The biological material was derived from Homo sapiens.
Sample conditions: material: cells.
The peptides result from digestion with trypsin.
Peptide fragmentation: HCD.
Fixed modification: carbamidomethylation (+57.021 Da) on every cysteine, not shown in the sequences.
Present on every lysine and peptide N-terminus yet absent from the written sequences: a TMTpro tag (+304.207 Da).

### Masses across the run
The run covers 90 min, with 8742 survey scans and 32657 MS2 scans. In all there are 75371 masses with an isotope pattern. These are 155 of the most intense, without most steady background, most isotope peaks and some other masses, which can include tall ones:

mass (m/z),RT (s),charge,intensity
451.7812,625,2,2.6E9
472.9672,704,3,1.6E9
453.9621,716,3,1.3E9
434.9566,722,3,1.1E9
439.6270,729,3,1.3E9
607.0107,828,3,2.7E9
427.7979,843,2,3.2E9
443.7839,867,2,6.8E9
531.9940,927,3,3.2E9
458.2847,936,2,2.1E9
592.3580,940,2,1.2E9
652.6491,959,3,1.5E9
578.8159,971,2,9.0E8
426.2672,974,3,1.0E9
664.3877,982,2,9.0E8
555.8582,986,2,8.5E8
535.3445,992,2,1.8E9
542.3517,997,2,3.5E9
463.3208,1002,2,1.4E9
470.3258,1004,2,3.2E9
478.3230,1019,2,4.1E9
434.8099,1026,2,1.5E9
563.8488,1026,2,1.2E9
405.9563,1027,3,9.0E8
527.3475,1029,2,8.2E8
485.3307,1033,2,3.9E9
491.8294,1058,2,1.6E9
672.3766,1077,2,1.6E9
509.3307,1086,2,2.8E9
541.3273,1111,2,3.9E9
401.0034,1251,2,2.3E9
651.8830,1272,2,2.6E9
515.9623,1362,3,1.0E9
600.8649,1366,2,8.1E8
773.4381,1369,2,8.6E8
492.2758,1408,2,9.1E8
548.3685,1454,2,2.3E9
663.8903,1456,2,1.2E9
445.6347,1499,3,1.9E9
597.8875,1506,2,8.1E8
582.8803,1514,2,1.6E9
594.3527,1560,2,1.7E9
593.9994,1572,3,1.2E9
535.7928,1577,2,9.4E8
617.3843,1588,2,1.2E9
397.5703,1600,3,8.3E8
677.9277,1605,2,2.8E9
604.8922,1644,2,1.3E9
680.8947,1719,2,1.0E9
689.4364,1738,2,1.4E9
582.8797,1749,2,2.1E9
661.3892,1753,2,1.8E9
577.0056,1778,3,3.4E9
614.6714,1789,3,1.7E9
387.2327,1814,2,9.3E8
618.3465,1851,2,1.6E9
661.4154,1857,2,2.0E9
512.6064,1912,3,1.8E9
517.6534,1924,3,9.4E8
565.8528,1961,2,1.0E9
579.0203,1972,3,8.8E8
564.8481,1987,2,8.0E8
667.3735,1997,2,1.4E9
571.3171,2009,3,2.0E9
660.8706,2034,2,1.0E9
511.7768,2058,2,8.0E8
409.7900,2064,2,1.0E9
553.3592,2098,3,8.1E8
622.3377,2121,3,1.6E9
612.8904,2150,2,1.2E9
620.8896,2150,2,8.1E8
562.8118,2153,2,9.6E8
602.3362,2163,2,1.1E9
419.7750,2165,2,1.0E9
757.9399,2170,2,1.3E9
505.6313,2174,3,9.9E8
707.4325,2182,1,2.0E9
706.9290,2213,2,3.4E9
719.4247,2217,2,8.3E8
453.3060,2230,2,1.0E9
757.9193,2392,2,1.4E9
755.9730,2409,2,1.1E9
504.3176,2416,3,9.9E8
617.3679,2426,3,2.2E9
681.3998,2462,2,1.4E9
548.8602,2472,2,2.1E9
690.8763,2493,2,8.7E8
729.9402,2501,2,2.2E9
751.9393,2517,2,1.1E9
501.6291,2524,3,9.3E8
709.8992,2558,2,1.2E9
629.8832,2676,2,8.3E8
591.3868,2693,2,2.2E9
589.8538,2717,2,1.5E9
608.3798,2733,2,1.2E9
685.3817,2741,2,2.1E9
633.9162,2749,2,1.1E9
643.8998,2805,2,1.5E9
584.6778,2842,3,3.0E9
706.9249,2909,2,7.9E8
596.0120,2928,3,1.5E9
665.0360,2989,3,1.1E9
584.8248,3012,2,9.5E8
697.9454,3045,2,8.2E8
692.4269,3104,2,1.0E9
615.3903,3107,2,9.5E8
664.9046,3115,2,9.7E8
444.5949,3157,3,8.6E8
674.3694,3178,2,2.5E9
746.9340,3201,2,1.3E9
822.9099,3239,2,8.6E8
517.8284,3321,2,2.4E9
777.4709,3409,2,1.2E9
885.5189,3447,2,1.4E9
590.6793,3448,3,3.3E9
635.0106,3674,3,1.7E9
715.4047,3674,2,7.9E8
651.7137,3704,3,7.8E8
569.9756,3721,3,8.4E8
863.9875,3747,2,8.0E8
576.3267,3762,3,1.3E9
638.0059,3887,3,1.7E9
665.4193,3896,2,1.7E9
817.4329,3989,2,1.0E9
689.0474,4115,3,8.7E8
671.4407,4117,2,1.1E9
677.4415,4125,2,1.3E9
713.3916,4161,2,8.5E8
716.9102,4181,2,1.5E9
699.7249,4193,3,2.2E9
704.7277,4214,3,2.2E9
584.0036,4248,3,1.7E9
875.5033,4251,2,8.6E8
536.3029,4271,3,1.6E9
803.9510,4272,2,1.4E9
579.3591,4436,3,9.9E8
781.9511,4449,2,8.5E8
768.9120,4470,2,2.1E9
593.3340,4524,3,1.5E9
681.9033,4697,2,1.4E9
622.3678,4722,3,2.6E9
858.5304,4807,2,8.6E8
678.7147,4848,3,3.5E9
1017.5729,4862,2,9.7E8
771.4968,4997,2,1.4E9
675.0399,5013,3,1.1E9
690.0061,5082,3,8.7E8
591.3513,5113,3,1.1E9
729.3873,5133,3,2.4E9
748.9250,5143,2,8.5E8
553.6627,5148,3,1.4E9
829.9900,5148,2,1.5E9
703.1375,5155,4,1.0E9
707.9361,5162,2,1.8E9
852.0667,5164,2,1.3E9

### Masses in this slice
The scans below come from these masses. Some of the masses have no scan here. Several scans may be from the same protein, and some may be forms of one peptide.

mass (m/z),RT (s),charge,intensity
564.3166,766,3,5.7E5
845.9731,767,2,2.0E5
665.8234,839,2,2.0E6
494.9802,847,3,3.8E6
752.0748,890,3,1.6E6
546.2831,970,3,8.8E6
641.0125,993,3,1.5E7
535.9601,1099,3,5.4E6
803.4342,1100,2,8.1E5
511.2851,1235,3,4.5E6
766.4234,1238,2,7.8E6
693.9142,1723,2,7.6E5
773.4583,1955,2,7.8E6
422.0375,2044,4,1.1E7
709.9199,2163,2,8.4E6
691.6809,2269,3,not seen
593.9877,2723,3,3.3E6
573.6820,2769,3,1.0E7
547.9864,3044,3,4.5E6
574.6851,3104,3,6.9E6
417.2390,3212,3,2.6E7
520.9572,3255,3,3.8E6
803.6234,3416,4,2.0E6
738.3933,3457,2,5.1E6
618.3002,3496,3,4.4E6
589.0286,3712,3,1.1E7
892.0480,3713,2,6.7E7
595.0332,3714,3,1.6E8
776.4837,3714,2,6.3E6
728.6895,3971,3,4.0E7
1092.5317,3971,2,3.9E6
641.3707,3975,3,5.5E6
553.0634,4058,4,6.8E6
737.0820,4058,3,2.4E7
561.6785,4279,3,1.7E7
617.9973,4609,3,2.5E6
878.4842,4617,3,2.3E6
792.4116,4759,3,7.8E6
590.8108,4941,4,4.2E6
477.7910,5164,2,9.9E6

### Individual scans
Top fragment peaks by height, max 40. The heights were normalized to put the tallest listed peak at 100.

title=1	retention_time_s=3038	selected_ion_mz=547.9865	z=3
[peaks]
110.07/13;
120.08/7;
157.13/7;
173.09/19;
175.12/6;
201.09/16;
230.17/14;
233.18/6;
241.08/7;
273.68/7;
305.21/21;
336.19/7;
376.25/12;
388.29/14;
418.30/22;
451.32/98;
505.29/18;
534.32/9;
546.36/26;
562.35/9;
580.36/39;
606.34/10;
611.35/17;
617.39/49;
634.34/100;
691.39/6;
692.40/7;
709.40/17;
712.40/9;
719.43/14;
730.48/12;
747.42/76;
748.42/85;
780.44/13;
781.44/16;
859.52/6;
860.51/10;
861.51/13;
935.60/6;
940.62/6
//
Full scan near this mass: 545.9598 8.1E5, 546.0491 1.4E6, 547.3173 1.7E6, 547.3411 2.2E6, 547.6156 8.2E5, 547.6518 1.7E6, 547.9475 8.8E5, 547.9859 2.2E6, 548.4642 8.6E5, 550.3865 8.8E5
Match: LQALEATCK (very high)
Explained peaks: 451.32 y1, 611.35 y2, 712.40 y3, 418.30 b1, 546.36 b2, 617.39 b3, 730.48 b4, 859.52 b5, 305.21 whole tag

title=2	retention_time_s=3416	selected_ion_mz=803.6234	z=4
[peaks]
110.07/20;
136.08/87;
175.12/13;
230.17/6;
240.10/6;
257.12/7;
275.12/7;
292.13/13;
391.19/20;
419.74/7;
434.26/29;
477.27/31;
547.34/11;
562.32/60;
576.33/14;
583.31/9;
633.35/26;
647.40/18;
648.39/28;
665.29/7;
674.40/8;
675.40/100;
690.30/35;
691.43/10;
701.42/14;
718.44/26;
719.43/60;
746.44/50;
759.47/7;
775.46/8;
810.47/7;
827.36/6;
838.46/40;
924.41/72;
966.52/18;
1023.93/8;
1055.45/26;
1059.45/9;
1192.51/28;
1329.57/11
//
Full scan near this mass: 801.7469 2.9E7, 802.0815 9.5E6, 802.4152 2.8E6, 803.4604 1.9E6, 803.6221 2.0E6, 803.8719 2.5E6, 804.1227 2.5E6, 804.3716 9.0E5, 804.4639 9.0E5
Match: EQLYQQAMEEAAWHHMPHPSDSER (very high)
Explained peaks: 175.12 y1, 391.19 y3, 690.30 y6, 827.36 y7, 924.41 y8, 1055.45 y9, 1192.51 y10, 1329.57 y11, 665.29 y11²⁺, 1023.93 y17²⁺, 1059.45 y18²⁺, 434.26 b1, 562.32 b2, 675.40 b3, 838.46 b4, 966.52 b5, 647.40 a3, 810.47 a4, 257.12 internal QQ, 275.12 internal HH, 292.13 internal YQ, 110.07 imm(H), 136.08 imm(Y)

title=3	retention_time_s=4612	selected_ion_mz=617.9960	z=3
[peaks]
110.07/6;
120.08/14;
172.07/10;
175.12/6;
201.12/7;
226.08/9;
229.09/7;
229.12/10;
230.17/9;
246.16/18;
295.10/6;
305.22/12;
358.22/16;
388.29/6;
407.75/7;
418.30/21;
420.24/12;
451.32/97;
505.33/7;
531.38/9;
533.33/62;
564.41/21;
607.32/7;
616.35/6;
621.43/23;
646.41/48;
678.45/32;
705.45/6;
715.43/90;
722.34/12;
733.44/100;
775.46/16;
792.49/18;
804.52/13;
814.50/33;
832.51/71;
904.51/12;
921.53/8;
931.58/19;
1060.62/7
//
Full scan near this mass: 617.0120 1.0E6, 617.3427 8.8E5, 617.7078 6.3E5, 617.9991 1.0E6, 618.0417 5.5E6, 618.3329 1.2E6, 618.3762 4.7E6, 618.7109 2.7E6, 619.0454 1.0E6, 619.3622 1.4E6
Match: DLIEQNIDVFDAR (very high)
Explained peaks: 175.12 y1, 246.16 y2, 607.32 y5, 722.34 y6, 420.24 b1, 533.33 b2, 646.41 b3, 775.46 b4, 505.33 a2, 120.08 imm(F), 305.22 whole tag

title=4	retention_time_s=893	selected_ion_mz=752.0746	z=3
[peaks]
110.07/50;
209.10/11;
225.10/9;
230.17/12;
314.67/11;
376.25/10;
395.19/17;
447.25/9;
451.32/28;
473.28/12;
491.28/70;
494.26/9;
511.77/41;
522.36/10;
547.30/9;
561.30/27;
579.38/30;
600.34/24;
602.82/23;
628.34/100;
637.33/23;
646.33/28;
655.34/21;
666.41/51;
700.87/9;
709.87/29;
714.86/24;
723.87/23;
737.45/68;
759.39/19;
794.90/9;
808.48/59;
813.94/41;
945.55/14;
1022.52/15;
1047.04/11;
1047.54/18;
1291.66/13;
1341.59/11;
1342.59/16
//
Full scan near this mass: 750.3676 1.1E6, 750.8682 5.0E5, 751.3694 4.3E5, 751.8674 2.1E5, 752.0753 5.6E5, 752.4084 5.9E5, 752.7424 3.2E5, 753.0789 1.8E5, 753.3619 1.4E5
Match: ADHPPAEVTSHAASGAK (very high)
Explained peaks: 451.32 y1, 522.36 y2, 579.38 y3, 666.41 y4, 737.45 y5, 808.48 y6, 945.55 y7, 473.28 y7²⁺, 813.94 y14²⁺, 376.25 b1, 491.28 b2, 628.34 b3, 314.67 b3²⁺, 447.25 b6²⁺, 1022.52 b7, 511.77 b7²⁺, 561.30 b8²⁺, 655.34 b10²⁺, 723.87 b11²⁺, 759.39 b12²⁺, 794.90 b13²⁺, 602.82 b9-H2O²⁺, 1291.66 b10-H2O, 646.33 b10-H2O²⁺, 714.86 b11-H2O²⁺, 600.34 a3, 209.10 internal HA, 225.10 internal SH, 395.19 internal PPAE, 494.26 internal PPAEV, 110.07 imm(H)

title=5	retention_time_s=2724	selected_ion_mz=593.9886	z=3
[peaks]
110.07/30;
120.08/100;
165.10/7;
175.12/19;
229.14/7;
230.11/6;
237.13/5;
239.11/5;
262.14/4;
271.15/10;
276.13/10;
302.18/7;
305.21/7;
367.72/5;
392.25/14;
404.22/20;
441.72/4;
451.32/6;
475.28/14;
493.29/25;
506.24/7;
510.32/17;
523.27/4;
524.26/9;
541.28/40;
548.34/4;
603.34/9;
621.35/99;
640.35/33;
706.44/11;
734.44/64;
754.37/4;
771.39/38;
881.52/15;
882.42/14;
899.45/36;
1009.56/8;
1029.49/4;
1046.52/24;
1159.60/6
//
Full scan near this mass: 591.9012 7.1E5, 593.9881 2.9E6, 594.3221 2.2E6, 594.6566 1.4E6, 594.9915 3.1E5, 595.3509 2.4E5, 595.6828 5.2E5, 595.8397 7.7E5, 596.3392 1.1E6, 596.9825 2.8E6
Match: STQLFQMVHTQR (very high)
Explained peaks: 175.12 y1, 404.22 y3, 541.28 y4, 271.15 y4²⁺, 640.35 y5, 771.39 y6, 899.45 y7, 1046.52 y8, 1159.60 y9, 392.25 b1, 493.29 b2, 621.35 b3, 734.44 b4, 1009.56 b6, 523.27 y4-H2O, 524.26 y4-NH3, 262.14 y4-H2O²⁺, 754.37 y6-NH3, 882.42 y7-NH3, 441.72 y7-NH3²⁺, 1029.49 y8-NH3, 475.28 b2-H2O, 603.34 b3-H2O, 706.44 a4, 230.11 internal TQ, 237.13 internal VH, 239.11 internal HT, 276.13 internal FQ, 506.24 internal FQMV, 110.07 imm(H), 120.08 imm(F), 305.21 whole tag

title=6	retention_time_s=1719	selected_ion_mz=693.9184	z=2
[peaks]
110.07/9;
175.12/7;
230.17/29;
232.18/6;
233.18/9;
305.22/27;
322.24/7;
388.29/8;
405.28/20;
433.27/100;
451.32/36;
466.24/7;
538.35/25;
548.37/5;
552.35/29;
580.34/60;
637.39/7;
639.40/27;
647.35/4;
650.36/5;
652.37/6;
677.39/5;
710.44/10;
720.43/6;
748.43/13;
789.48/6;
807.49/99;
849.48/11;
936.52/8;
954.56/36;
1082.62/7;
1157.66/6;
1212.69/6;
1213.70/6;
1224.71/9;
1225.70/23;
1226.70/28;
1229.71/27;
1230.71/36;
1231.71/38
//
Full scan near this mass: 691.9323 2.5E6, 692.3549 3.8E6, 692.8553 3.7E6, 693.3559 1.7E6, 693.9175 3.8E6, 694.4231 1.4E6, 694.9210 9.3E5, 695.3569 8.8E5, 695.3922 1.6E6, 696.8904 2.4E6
Match: QFPATSK (very high)
Explained peaks: 451.32 y1, 538.35 y2, 639.40 y3, 710.44 y4, 807.49 y5, 954.56 y6, 433.27 b1, 580.34 b2, 677.39 b3, 748.43 b4, 849.48 b5, 936.52 b6, 789.48 y5-H2O, 405.28 a1, 552.35 a2, 720.43 a4, 305.22 whole tag

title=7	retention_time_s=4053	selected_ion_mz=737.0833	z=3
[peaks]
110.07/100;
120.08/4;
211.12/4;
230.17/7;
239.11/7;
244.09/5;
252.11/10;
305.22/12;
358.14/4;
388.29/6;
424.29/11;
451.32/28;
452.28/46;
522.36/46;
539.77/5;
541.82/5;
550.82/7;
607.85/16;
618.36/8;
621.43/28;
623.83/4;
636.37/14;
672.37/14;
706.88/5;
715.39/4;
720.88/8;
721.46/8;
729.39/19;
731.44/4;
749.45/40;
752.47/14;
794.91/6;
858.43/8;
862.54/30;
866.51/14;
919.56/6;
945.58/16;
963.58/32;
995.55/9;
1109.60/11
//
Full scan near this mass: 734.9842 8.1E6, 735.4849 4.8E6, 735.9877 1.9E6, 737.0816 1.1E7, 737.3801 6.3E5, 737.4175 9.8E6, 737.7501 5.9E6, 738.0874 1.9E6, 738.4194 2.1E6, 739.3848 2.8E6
Match: FPSLLTHNENMVAK (very high)
Explained peaks: 451.32 y1, 522.36 y2, 621.43 y3, 752.47 y4, 866.51 y5, 995.55 y6, 1109.60 y7, 623.83 y8²⁺, 452.28 b1, 636.37 b3, 749.45 b4, 862.54 b5, 963.58 b6, 550.82 b7²⁺, 607.85 b8²⁺, 672.37 b9²⁺, 729.39 b10²⁺, 794.91 b11²⁺, 618.36 b3-H2O, 731.44 b4-H2O, 945.58 b6-H2O, 541.82 b7-H2O²⁺, 720.88 b10-NH3²⁺, 424.29 a1, 721.46 a4, 211.12 internal TH-CO, 239.11 internal TH, 244.09 internal NE, 252.11 internal HN, 358.14 internal NEN, 110.07 imm(H), 120.08 imm(F), 305.22 whole tag

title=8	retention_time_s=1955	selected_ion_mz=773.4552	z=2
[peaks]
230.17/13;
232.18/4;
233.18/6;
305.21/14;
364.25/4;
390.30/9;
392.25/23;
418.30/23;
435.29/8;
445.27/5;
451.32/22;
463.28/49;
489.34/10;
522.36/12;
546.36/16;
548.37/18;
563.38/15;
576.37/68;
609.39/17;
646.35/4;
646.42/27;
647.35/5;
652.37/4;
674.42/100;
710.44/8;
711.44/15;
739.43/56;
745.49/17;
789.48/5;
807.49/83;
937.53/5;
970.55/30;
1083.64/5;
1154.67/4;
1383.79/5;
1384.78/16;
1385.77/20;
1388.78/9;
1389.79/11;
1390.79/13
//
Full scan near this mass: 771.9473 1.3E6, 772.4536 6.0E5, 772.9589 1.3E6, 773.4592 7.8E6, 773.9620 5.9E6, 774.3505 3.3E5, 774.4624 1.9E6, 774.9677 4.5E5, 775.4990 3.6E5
Match: SAIYPTSAK (high)
Explained peaks: 451.32 y1, 522.36 y2, 609.39 y3, 710.44 y4, 807.49 y5, 970.55 y6, 1083.64 y7, 1154.67 y8, 392.25 b1, 463.28 b2, 576.37 b3, 739.43 b4, 937.53 b6, 789.48 y5-H2O, 445.27 b2-H2O, 364.25 a1, 435.29 a2, 548.37 a3, 711.44 a4, 305.21 whole tag

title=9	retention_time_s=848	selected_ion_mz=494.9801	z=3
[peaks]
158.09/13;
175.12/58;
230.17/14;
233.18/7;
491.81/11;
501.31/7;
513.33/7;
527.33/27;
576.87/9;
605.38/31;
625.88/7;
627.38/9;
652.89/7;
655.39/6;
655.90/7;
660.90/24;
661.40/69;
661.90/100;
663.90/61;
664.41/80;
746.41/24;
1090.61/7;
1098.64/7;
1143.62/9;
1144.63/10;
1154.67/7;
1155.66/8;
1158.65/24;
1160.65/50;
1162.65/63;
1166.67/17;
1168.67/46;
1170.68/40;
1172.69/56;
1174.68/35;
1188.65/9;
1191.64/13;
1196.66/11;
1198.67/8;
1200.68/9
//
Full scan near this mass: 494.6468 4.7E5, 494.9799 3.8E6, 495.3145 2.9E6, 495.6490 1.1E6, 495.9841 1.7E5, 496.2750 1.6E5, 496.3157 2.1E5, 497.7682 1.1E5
Match: KGSTAVGVR (very high)
Explained peaks: 175.12 y1, 501.31 y5, 746.41 y8, 491.81 b4²⁺, 527.33 b5²⁺, 576.87 b6²⁺, 605.38 b7²⁺, 158.09 y1-NH3

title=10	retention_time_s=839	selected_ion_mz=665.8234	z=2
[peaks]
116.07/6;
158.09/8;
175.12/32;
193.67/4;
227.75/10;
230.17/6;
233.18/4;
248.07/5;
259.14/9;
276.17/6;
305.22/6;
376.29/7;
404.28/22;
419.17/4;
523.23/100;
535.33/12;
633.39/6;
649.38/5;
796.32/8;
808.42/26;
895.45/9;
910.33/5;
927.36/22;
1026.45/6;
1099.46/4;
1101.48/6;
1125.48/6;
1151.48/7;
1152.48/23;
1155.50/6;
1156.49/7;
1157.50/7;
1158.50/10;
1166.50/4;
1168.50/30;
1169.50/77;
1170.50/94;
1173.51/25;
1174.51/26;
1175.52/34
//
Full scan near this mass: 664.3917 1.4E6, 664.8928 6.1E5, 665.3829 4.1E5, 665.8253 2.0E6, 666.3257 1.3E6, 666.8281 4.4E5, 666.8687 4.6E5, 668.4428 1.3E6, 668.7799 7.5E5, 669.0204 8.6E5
Match: VMTGDSCTR (very high)
Explained peaks: 175.12 y1, 276.17 y2, 523.23 y4, 796.32 y7, 927.36 y8, 404.28 b1, 535.33 b2, 808.42 b5, 895.45 b6, 158.09 y1-NH3, 259.14 y2-NH3, 419.17 y3-NH3, 910.33 y8-NH3, 376.29 a1, 305.22 whole tag

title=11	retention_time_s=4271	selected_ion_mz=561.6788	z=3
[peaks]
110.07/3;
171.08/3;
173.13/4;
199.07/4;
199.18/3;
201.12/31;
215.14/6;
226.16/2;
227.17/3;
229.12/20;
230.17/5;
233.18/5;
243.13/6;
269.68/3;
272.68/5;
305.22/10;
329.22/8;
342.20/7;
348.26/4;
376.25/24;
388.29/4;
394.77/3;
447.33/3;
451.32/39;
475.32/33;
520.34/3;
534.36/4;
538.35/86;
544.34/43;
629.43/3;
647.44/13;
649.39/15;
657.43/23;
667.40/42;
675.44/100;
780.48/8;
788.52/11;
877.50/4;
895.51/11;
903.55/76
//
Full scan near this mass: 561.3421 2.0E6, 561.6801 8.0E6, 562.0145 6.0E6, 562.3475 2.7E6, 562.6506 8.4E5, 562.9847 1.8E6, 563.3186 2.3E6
Match: AVSLIDLESK (very high)
Explained peaks: 451.32 y1, 226.16 y1²⁺, 538.35 y2, 269.68 y2²⁺, 667.40 y3, 780.48 y4, 895.51 y5, 376.25 b1, 475.32 b2, 675.44 b4, 788.52 b5, 903.55 b6, 520.34 y2-H2O, 649.39 y3-H2O, 877.50 y5-H2O, 544.34 b3-H2O, 657.43 b4-H2O, 348.26 a1, 447.33 a2, 534.36 a3, 647.44 a4, 173.13 internal SL-CO, 199.18 internal LI-CO, 201.12 internal SL, 215.14 internal LE-CO, 227.17 internal LI, 229.12 internal ID, 243.13 internal LE, 342.20 internal LID, 305.22 whole tag

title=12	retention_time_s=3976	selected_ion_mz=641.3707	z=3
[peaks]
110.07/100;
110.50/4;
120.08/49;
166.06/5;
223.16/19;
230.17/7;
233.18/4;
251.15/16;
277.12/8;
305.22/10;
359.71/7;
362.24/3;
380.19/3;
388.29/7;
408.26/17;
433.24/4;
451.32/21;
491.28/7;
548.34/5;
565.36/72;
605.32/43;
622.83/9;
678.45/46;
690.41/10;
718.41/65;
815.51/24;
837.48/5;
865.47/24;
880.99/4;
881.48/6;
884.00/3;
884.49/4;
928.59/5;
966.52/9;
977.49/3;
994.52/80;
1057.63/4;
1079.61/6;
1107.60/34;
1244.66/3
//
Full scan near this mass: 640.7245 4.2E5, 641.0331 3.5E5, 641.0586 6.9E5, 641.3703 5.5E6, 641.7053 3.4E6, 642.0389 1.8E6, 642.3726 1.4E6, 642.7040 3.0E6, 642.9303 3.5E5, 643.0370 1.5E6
Match: GENLFEIHINK (very high)
Explained peaks: 451.32 y1, 565.36 y2, 678.45 y3, 815.51 y4, 408.26 y4²⁺, 928.59 y5, 1057.63 y6, 362.24 b1, 491.28 b2, 605.32 b3, 718.41 b4, 865.47 b5, 994.52 b6, 1107.60 b7, 1244.66 b8, 622.83 b8²⁺, 548.34 y2-NH3, 977.49 b6-NH3, 690.41 a4, 837.48 a5, 966.52 a6, 1079.61 a7, 223.16 internal IH-CO, 251.15 internal IH, 277.12 internal FE, 380.19 internal EIH, 110.07 imm(H), 120.08 imm(F), 305.22 whole tag

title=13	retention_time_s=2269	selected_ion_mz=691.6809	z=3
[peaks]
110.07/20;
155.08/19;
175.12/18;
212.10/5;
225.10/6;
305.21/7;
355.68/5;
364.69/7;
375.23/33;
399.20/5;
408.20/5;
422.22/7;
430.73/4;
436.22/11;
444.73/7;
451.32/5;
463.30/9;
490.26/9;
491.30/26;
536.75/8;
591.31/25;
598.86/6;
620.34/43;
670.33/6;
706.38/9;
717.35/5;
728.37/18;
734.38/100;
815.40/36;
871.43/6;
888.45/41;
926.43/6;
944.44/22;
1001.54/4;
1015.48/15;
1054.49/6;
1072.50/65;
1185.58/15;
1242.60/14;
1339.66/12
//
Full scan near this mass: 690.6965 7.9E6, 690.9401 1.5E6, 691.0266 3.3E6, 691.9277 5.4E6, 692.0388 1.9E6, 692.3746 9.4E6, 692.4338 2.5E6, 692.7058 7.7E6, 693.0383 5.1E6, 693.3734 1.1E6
Match: WENPGLGAESHTDSLR (very high)
Explained peaks: 175.12 y1, 375.23 y3, 490.26 y4, 591.31 y5, 728.37 y6, 364.69 y6²⁺, 815.40 y7, 408.20 y7²⁺, 944.44 y8, 1015.48 y9, 1072.50 y10, 536.75 y10²⁺, 1185.58 y11, 1242.60 y12, 1339.66 y13, 670.33 y13²⁺, 491.30 b1, 620.34 b2, 734.38 b3, 888.45 b5, 1001.54 b6, 355.68 y6-H2O²⁺, 399.20 y7-H2O²⁺, 926.43 y8-H2O, 1054.49 y10-H2O, 717.35 b3-NH3, 871.43 b5-NH3, 463.30 a1, 706.38 a3, 155.08 internal PG, 212.10 internal NP, 225.10 internal SH, 110.07 imm(H), 305.21 whole tag

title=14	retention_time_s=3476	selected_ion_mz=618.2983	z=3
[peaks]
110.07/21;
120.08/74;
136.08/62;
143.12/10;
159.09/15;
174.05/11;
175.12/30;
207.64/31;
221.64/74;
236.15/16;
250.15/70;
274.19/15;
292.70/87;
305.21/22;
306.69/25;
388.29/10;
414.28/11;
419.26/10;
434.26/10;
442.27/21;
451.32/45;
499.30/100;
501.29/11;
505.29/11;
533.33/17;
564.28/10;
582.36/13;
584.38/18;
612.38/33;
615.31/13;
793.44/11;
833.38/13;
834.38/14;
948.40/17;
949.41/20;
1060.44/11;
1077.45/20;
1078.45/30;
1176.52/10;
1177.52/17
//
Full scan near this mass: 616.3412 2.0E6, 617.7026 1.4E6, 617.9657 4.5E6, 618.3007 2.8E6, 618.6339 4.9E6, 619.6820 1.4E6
Match: not identified

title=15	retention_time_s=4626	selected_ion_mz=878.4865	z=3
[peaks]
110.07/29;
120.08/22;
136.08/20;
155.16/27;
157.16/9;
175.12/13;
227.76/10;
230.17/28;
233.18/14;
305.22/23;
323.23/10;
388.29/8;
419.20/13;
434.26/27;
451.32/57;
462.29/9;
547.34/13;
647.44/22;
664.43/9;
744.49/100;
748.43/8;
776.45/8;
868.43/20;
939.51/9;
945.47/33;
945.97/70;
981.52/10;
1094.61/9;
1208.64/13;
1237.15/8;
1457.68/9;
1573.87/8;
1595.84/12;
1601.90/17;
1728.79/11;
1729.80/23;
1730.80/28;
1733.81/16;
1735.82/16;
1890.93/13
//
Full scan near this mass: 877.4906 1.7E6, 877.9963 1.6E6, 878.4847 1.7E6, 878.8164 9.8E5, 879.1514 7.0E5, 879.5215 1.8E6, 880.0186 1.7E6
Match: ELTQYFGVNDRFDPPVK (moderate)
Explained peaks: 451.32 y1, 647.44 y3, 744.49 y4, 434.26 b1, 547.34 b2, 776.45 b4, 939.51 b5, 945.47 b13²⁺, 419.20 internal DRF, 120.08 imm(F), 136.08 imm(Y), 305.22 whole tag, 945.97 b13²⁺ isotope

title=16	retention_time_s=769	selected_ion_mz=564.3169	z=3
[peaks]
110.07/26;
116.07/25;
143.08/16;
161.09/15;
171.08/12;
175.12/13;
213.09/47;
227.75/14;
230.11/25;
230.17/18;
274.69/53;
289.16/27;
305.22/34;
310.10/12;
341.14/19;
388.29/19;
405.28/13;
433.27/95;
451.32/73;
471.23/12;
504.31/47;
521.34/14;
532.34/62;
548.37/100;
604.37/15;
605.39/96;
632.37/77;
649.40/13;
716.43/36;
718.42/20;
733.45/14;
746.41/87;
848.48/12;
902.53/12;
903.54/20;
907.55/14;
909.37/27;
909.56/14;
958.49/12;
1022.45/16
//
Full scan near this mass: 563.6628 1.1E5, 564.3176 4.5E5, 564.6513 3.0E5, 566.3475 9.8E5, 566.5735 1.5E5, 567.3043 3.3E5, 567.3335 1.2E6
Match: QAQNPDQGPK (very high)
Explained peaks: 451.32 y1, 548.37 y2, 274.69 y2²⁺, 605.39 y3, 733.45 y4, 848.48 y5, 433.27 b1, 504.31 b2, 632.37 b3, 746.41 b4, 958.49 b6, 716.43 y4-NH3, 405.28 a1, 604.37 a3, 718.42 a4, 213.09 internal PD, 341.14 internal PDQ, 305.22 whole tag

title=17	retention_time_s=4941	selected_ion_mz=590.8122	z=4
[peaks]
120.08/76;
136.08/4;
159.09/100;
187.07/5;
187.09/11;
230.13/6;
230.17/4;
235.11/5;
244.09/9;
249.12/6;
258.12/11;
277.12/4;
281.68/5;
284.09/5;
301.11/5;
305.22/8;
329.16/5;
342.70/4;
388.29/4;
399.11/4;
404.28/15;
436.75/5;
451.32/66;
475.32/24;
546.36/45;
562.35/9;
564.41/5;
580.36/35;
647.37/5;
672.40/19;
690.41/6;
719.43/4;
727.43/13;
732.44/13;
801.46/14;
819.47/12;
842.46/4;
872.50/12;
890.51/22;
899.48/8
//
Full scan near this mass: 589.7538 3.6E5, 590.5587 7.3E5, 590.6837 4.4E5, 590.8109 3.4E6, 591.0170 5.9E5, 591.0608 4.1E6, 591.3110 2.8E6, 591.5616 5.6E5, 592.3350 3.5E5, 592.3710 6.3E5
Match: VAAWSAWAADQGDFEK (very high)
Explained peaks: 451.32 y1, 580.36 y2, 727.43 y3, 842.46 y4, 899.48 y5, 404.28 b1, 475.32 b2, 546.36 b3, 732.44 b4, 819.47 b5, 890.51 b6, 562.35 y2-H2O, 281.68 y2-H2O²⁺, 801.46 b5-H2O, 872.50 b6-H2O, 187.07 internal AD, 230.13 internal AW-CO, 244.09 internal DQ, 249.12 internal FE-CO, 258.12 internal AW, 277.12 internal FE, 301.11 internal DQG, 329.16 internal AAW, 120.08 imm(F), 159.09 imm(W), 305.22 whole tag

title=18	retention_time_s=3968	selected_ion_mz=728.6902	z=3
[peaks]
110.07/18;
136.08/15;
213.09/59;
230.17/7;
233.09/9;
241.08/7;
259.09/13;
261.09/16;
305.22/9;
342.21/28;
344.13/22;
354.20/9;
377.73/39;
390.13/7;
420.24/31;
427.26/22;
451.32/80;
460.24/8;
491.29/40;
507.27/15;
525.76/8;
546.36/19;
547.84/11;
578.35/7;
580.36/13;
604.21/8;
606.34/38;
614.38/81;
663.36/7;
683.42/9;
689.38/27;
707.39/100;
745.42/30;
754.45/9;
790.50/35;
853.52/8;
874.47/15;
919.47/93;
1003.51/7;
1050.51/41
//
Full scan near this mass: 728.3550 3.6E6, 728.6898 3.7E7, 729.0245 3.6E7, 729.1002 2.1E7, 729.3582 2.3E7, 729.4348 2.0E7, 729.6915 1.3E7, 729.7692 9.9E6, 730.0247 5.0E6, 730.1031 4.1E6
Match: N(deam)SVTPDMMEEMYK (very high)
Explained peaks: 451.32 y1, 614.38 y2, 745.42 y3, 874.47 y4, 1003.51 y5, 420.24 b1, 507.27 b2, 606.34 b3, 707.39 b4, 919.47 b6, 1050.51 b7, 689.38 b4-H2O, 578.35 a3, 213.09 internal PD, 233.09 internal ME-CO, 241.08 internal EE-H2O, 259.09 internal EE, 261.09 internal ME, 344.13 internal PDM, 390.13 internal MEE, 604.21 internal PDMME, 136.08 imm(Y), 305.22 whole tag

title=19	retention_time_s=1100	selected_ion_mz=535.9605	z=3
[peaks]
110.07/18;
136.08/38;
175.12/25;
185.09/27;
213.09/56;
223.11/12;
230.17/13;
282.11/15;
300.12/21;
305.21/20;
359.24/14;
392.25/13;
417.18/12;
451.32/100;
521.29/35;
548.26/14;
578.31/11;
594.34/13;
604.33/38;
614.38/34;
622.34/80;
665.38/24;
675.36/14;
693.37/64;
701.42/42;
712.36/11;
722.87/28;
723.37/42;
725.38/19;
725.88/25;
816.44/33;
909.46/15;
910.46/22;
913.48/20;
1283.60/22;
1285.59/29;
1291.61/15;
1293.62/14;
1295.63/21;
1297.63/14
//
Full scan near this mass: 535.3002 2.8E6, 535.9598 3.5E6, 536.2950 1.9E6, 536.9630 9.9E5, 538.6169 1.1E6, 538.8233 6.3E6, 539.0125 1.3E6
Match: SETAPDSYK (very high)
Explained peaks: 451.32 y1, 614.38 y2, 701.42 y3, 816.44 y4, 392.25 b1, 521.29 b2, 622.34 b3, 693.37 b4, 604.33 b3-H2O, 675.36 b4-H2O, 594.34 a3, 665.38 a4, 185.09 internal PD-CO, 213.09 internal PD, 282.11 internal PDS-H2O, 300.12 internal PDS, 136.08 imm(Y), 305.21 whole tag

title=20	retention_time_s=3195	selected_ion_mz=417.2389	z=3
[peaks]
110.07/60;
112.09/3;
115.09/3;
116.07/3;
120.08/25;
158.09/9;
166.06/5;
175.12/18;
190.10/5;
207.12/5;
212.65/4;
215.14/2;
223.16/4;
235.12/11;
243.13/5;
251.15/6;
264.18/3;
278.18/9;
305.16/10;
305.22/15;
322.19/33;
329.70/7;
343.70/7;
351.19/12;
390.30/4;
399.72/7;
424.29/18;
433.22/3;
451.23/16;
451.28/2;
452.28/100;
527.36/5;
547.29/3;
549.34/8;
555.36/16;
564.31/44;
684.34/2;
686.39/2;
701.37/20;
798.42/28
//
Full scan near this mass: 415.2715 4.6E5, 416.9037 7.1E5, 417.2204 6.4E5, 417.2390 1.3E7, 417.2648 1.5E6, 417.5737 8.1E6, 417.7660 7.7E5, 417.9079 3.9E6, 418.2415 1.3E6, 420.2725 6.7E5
Match: FPHLEFR (very high)
Explained peaks: 175.12 y1, 322.19 y2, 451.23 y3, 564.31 y4, 701.37 y5, 351.19 y5²⁺, 798.42 y6, 399.72 y6²⁺, 452.28 b1, 549.34 b2, 686.39 b3, 343.70 b3²⁺, 158.09 y1-NH3, 305.16 y2-NH3, 433.22 y3-H2O, 547.29 y4-NH3, 684.34 y5-NH3, 424.29 a1, 207.12 internal PH-CO, 215.14 internal LE-CO, 223.16 internal HL-CO, 235.12 internal PH, 243.13 internal LE, 251.15 internal HL, 110.07 imm(H), 112.09 imm(R-NH3), 120.08 imm(F), 305.22 whole tag

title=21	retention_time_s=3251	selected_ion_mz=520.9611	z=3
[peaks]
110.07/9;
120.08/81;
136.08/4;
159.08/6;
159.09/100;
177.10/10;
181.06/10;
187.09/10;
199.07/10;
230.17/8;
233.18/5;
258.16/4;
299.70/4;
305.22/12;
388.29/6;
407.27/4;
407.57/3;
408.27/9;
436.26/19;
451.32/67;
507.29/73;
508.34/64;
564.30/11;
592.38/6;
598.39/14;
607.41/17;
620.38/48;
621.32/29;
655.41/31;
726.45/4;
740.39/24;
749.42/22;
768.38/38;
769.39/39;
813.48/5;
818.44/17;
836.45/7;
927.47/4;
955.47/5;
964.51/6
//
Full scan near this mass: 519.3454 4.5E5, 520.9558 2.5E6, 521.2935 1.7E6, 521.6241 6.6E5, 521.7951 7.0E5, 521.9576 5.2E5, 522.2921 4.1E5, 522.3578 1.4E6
Match: GSDGFWVGK (very high)
Explained peaks: 451.32 y1, 508.34 y2, 607.41 y3, 564.30 b3, 621.32 b4, 768.38 b5, 740.39 a5, 120.08 imm(F), 159.09 imm(W), 305.22 whole tag

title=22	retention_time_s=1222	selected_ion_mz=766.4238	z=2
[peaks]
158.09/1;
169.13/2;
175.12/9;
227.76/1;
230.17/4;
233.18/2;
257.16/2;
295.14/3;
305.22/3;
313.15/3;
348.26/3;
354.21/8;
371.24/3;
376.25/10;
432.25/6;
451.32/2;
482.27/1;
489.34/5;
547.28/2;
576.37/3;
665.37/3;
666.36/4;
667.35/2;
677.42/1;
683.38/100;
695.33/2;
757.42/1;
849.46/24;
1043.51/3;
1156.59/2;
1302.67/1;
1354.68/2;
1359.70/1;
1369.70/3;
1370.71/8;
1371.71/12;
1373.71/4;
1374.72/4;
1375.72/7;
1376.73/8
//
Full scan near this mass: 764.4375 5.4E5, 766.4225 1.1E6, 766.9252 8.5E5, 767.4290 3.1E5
Match: ALSTGDPSQPVR (very high)
Explained peaks: 175.12 y1, 371.24 y3, 683.38 y6, 1043.51 y10, 1156.59 y11, 376.25 b1, 489.34 b2, 576.37 b3, 677.42 b4, 849.46 b6, 158.09 y1-NH3, 257.16 y2-NH3, 354.21 y3-NH3, 482.27 y4-NH3, 665.37 y6-H2O, 666.36 y6-NH3, 348.26 a1, 757.42 precursor-H2O²⁺, 295.14 internal PSQ-H2O, 313.15 internal PSQ, 305.22 whole tag

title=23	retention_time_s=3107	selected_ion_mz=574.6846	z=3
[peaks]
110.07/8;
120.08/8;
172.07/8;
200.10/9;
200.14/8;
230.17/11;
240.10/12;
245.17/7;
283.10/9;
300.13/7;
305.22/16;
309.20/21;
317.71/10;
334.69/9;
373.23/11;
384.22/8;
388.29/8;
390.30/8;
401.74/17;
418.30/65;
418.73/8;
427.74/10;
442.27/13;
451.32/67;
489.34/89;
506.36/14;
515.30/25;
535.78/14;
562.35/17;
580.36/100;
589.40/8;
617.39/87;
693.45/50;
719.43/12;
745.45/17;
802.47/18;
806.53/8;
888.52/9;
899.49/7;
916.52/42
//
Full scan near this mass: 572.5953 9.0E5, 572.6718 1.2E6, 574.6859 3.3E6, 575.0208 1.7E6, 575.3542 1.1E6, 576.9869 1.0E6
Match: LAQQGNLLEK (very high)
Explained peaks: 451.32 y1, 580.36 y2, 693.45 y3, 806.53 y4, 418.30 b1, 489.34 b2, 617.39 b3, 745.45 b4, 802.47 b5, 916.52 b6, 562.35 y2-H2O, 899.49 b6-NH3, 390.30 a1, 589.40 a3, 888.52 a6, 172.07 internal GN, 200.10 internal AQ, 300.13 internal QGN, 305.22 whole tag

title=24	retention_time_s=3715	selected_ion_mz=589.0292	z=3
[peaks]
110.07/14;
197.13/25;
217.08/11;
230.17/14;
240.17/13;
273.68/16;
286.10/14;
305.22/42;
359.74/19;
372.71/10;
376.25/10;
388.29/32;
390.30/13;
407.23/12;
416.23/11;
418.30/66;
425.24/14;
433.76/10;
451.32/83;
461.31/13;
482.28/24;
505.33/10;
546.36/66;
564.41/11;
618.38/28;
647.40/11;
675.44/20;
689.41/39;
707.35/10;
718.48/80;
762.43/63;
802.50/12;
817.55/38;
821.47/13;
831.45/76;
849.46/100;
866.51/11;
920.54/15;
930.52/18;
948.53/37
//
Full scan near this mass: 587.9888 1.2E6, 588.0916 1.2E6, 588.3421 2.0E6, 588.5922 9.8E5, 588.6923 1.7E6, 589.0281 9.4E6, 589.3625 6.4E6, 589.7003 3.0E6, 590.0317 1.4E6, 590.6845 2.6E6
Match: IQTDSVVAT(-h2o)LK (high)
Explained peaks: 451.32 y1, 564.41 y2, 718.48 y4, 359.74 y4²⁺, 817.55 y5, 418.30 b1, 546.36 b2, 647.40 b3, 762.43 b4, 849.46 b5, 948.53 b6, 831.45 b5-H2O, 930.52 b6-H2O, 390.30 a1, 821.47 a5, 920.54 a6, 197.13 internal T(-h2o)L, 217.08 internal TD, 305.22 whole tag

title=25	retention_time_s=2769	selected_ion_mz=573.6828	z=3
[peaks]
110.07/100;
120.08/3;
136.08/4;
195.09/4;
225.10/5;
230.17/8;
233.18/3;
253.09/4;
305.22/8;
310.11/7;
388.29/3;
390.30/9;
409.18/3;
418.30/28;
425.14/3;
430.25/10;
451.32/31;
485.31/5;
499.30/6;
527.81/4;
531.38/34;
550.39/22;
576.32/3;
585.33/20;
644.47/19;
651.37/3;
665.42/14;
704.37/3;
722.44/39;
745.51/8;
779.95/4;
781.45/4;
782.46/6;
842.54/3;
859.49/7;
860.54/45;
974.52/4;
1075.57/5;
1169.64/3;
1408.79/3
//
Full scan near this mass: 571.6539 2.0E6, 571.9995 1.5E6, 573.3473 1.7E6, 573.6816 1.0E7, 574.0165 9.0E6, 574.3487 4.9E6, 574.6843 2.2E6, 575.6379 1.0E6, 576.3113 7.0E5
Match: ILLTDHGDVK (very high)
Explained peaks: 451.32 y1, 550.39 y2, 665.42 y3, 722.44 y4, 859.49 y5, 430.25 y5²⁺, 974.52 y6, 1075.57 y7, 651.37 y9²⁺, 418.30 b1, 531.38 b2, 644.47 b3, 745.51 b4, 860.54 b5, 499.30 b6²⁺, 527.81 b7²⁺, 1169.64 b8, 585.33 b8²⁺, 576.32 b8-H2O²⁺, 390.30 a1, 195.09 internal HG, 225.10 internal DH-CO, 253.09 internal DH, 310.11 internal DHG, 409.18 internal HGDV, 425.14 internal DHGD, 110.07 imm(H), 305.22 whole tag

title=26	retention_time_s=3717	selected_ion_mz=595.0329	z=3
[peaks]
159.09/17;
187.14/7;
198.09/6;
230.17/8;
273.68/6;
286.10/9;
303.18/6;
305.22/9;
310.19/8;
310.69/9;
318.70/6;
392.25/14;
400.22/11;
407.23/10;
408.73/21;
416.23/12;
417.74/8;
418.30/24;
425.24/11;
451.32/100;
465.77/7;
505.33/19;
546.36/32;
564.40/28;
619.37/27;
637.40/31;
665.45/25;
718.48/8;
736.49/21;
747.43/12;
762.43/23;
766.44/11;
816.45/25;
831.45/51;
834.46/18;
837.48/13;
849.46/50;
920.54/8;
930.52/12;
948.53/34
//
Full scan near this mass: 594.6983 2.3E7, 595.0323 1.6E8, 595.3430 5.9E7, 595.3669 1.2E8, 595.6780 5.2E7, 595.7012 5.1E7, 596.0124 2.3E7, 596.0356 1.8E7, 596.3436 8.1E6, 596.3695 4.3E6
Compared with scan 24, this peptide measures about 18.01 Da heavier. Shared peaks include that scan's b1, b2, b4, b5, b6, y1 and y2. Shifted by that mass: that scan's y4 to 736.49.
Match: IQTDSVVATLK (very high)
Explained peaks: 451.32 y1, 564.40 y2, 665.45 y3, 736.49 y4, 619.37 y9²⁺, 418.30 b1, 546.36 b2, 762.43 b4, 849.46 b5, 948.53 b6, 718.48 y4-H2O, 831.45 b5-H2O, 930.52 b6-H2O, 920.54 a6, 305.22 whole tag

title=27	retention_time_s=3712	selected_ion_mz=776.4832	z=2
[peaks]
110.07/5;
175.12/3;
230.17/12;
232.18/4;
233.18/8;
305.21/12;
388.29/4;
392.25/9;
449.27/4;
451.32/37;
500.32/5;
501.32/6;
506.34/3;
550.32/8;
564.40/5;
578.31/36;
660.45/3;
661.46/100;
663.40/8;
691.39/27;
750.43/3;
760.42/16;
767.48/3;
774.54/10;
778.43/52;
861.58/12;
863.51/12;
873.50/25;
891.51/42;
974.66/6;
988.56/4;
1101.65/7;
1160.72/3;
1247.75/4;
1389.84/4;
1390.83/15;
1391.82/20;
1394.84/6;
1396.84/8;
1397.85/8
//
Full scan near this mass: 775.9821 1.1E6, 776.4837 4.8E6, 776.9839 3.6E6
Match: SGEISLPIK (very high)
Explained peaks: 451.32 y1, 564.40 y2, 661.46 y3, 774.54 y4, 861.58 y5, 974.66 y6, 1160.72 y8, 392.25 b1, 449.27 b2, 578.31 b3, 691.39 b4, 778.43 b5, 891.51 b6, 988.56 b7, 1101.65 b8, 760.42 b5-H2O, 873.50 b6-H2O, 550.32 a3, 663.40 a4, 750.43 a5, 863.51 a6, 767.48 precursor-H2O²⁺, 305.21 whole tag

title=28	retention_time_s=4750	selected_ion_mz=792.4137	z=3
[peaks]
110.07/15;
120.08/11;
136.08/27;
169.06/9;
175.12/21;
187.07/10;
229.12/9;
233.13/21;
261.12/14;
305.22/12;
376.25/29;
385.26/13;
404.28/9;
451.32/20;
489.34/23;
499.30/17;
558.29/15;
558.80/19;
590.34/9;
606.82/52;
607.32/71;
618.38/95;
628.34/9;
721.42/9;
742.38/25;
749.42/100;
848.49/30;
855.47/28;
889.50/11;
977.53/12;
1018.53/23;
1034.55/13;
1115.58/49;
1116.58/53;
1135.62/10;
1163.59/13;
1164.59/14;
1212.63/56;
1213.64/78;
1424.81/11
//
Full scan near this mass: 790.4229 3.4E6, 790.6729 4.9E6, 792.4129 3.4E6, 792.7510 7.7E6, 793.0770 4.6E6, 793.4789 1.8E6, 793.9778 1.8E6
Match: AIEMVEGEPPYLNENPLR (very high)
Explained peaks: 175.12 y1, 385.26 y3, 499.30 y4, 628.34 y5, 742.38 y6, 855.47 y7, 1018.53 y8, 1115.58 y9, 558.29 y9²⁺, 1212.63 y10, 606.82 y10²⁺, 376.25 b1, 489.34 b2, 618.38 b3, 749.42 b4, 848.49 b5, 977.53 b6, 1034.55 b7, 1163.59 b8, 721.42 a4, 169.06 internal EG-H2O, 187.07 internal EG, 229.12 internal VE, 233.13 internal PY-CO, 261.12 internal PY, 136.08 imm(Y), 305.22 whole tag, 558.80 y9²⁺ isotope, 607.32 y10²⁺ isotope, 1116.58 y9 isotope, 1164.59 b8 isotope, 1213.64 y10 isotope

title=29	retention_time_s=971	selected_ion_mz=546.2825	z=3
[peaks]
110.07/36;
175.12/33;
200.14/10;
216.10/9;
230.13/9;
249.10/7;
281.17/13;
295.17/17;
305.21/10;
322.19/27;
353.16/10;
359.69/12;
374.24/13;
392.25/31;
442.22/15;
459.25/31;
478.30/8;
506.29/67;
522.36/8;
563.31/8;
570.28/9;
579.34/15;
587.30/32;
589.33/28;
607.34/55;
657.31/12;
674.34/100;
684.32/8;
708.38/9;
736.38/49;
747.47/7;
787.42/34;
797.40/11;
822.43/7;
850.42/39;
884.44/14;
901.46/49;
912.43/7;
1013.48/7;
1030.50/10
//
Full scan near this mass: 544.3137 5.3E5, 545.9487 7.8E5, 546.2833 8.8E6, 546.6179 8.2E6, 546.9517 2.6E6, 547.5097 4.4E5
Match: SNTENLSQHFR (very high)
Explained peaks: 175.12 y1, 322.19 y2, 459.25 y3, 230.13 y3²⁺, 587.30 y4, 674.34 y5, 787.42 y6, 901.46 y7, 1030.50 y8, 392.25 b1, 506.29 b2, 607.34 b3, 736.38 b4, 850.42 b5, 442.22 y3-NH3, 570.28 y4-NH3, 657.31 y5-NH3, 884.44 y7-NH3, 1013.48 y8-NH3, 589.33 b3-H2O, 478.30 a2, 579.34 a3, 708.38 a4, 822.43 a5, 216.10 internal NT, 353.16 internal SQH, 110.07 imm(H), 305.21 whole tag

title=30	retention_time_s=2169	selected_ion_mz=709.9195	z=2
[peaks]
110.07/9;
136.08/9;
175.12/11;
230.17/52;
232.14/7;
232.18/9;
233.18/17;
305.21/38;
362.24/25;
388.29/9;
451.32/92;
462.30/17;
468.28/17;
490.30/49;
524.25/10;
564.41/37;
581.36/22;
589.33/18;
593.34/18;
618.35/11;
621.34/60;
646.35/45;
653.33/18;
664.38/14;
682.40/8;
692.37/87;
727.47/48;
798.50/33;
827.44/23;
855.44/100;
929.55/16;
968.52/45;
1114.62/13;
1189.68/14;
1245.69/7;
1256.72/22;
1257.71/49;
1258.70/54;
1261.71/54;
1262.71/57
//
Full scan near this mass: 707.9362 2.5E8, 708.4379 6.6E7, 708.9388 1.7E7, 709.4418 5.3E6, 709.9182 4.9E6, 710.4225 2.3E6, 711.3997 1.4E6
Match: GQMAYIK (very high)
Explained peaks: 451.32 y1, 564.41 y2, 727.47 y3, 798.50 y4, 929.55 y5, 362.24 b1, 490.30 b2, 621.34 b3, 692.37 b4, 855.44 b5, 968.52 b6, 462.30 a2, 593.34 a3, 664.38 a4, 827.44 a5, 136.08 imm(Y), 305.21 whole tag

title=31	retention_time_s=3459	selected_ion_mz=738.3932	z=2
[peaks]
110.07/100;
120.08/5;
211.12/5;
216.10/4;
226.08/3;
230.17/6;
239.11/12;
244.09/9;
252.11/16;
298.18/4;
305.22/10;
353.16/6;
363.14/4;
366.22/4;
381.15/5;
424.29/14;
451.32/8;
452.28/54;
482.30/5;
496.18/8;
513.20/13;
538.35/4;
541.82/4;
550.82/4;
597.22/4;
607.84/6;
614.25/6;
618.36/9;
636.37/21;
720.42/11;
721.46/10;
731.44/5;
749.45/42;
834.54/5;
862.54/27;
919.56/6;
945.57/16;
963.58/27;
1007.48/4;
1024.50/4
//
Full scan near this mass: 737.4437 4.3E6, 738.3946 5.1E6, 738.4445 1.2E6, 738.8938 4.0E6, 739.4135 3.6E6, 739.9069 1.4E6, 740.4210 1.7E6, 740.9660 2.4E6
Compared with scan 7, the neutral mass is about 733.46 Da lighter. Shared peaks include that scan's b1, b3, b4, b5, b6, b7²⁺ and b8²⁺.
Match: FPSLLTHNEN (very high)
Explained peaks: 513.20 y4, 614.25 y5, 1024.50 y9, 452.28 b1, 636.37 b3, 749.45 b4, 862.54 b5, 963.58 b6, 550.82 b7²⁺, 607.84 b8²⁺, 244.09 y2-H2O, 496.18 y4-NH3, 597.22 y5-NH3, 1007.48 y9-NH3, 618.36 b3-H2O, 731.44 b4-H2O, 945.57 b6-H2O, 541.82 b7-H2O²⁺, 424.29 a1, 721.46 a4, 834.54 a5, 211.12 internal TH-CO, 239.11 internal TH, 252.11 internal HN, 298.18 internal PSL, 353.16 internal THN, 363.14 internal HNE-H2O, 381.15 internal HNE, 110.07 imm(H), 120.08 imm(F), 305.22 whole tag

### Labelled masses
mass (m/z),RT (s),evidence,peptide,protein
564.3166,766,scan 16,QAQNPDQGPK,NECAP2
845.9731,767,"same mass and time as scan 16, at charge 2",QAQNPDQGPK,NECAP2
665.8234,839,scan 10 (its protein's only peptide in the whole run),VMTGDSCTR,CTU2 (rests on one peptide)
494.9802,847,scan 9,KGSTAVGVR,PSMA7
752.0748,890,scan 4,ADHPPAEVTSHAASGAK,LIMA1
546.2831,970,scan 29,SNTENLSQHFR,LIMA1
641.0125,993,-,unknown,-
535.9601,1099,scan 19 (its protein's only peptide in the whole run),SETAPDSYK,MAP7 (rests on one peptide)
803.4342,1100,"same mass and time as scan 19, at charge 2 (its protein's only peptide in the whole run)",SETAPDSYK,MAP7 (rests on one peptide)
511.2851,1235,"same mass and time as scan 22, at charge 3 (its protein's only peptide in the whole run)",ALSTGDPSQPVR,ITPA (rests on one peptide)
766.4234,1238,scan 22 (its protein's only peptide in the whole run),ALSTGDPSQPVR,ITPA (rests on one peptide)
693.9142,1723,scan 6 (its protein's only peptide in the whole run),QFPATSK,STK33 (rests on one peptide)
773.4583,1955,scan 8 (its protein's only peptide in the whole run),SAIYPTSAK,MSRA (rests on one peptide)
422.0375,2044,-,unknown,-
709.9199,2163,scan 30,GQMAYIK,NECAP2
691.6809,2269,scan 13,WENPGLGAESHTDSLR,LIMA1
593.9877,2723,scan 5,STQLFQMVHTQR,ARFIP1 (or a close relative)
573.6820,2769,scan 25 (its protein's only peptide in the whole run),ILLTDHGDVK,MAP4K5 (rests on one peptide)
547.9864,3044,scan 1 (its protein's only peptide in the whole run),LQALEATCK,BANP (rests on one peptide)
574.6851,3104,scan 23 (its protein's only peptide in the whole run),LAQQGNLLEK,AP4E1 (rests on one peptide)
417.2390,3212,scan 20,FPHLEFR,HMBS
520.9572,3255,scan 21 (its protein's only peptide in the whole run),GSDGFWVGK,USP48 (rests on one peptide)
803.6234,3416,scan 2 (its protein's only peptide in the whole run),EQLYQQAMEEAAWHHMPHPSDSER,CNOT3 (rests on one peptide)
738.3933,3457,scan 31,FPSLLTHNEN,RPL10A
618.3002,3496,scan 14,unknown,-
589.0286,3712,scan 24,IQTDSVVAT(-h2o)LK,HMBS
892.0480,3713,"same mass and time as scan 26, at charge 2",IQTDSVVATLK,HMBS
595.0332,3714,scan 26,IQTDSVVATLK,HMBS
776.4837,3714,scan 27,SGEISLPIK,MRTFB
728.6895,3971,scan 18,N(deam)SVTPDMMEEMYK,RPL5
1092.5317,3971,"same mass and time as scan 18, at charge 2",N(deam)SVTPDMMEEMYK,RPL5
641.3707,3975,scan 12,GENLFEIHINK,RPGRIP1L
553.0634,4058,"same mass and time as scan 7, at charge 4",FPSLLTHNENMVAK,RPL10A
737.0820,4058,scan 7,FPSLLTHNENMVAK,RPL10A
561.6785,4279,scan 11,AVSLIDLESK,EPS8
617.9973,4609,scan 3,DLIEQNIDVFDAR,RPGRIP1L
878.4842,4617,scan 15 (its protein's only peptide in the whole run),ELTQYFGVNDRFDPPVK (uncertain),"FAM204A, if the peptide is right (rests on one peptide)"
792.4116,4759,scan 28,AIEMVEGEPPYLNENPLR,PAK2 (or a close relative)
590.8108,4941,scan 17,VAAWSAWAADQGDFEK,EPS8
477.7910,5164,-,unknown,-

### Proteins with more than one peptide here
- Scans 3 and 12: 2 peptides of Protein fantom (RPGRIP1L, Q68CZ1). These scans cover residues 603-613 and 1271-1283 of its 1315 residues.
- Scans 4, 13 and 29: 3 peptides of LIM domain and actin-binding protein 1 (LIMA1, Q9UHB6). These scans cover residues 55-65, 76-91 and 101-117 of its 759 residues.
- Scans 7 and 31: 2 peptides of Large ribosomal subunit protein uL1 (RPL10A, P62906). These scans cover residues 134-147 of its 217 residues.
- Scans 11 and 17: 2 peptides of Epidermal growth factor receptor kinase substrate 8 (EPS8, Q12929). These scans cover residues 113-122 and 233-248 of its 822 residues.
- Scans 16 and 30: 2 peptides of Adaptin ear-binding coat-associated protein 2 (NECAP2, Q9NVZ3). These scans cover residues 52-58 and 138-147 of its 263 residues.
- Scans 20, 24 and 26: 2 peptides of Porphobilinogen deaminase (HMBS, P08397). These scans cover residues 33-43 and 158-164 of its 361 residues.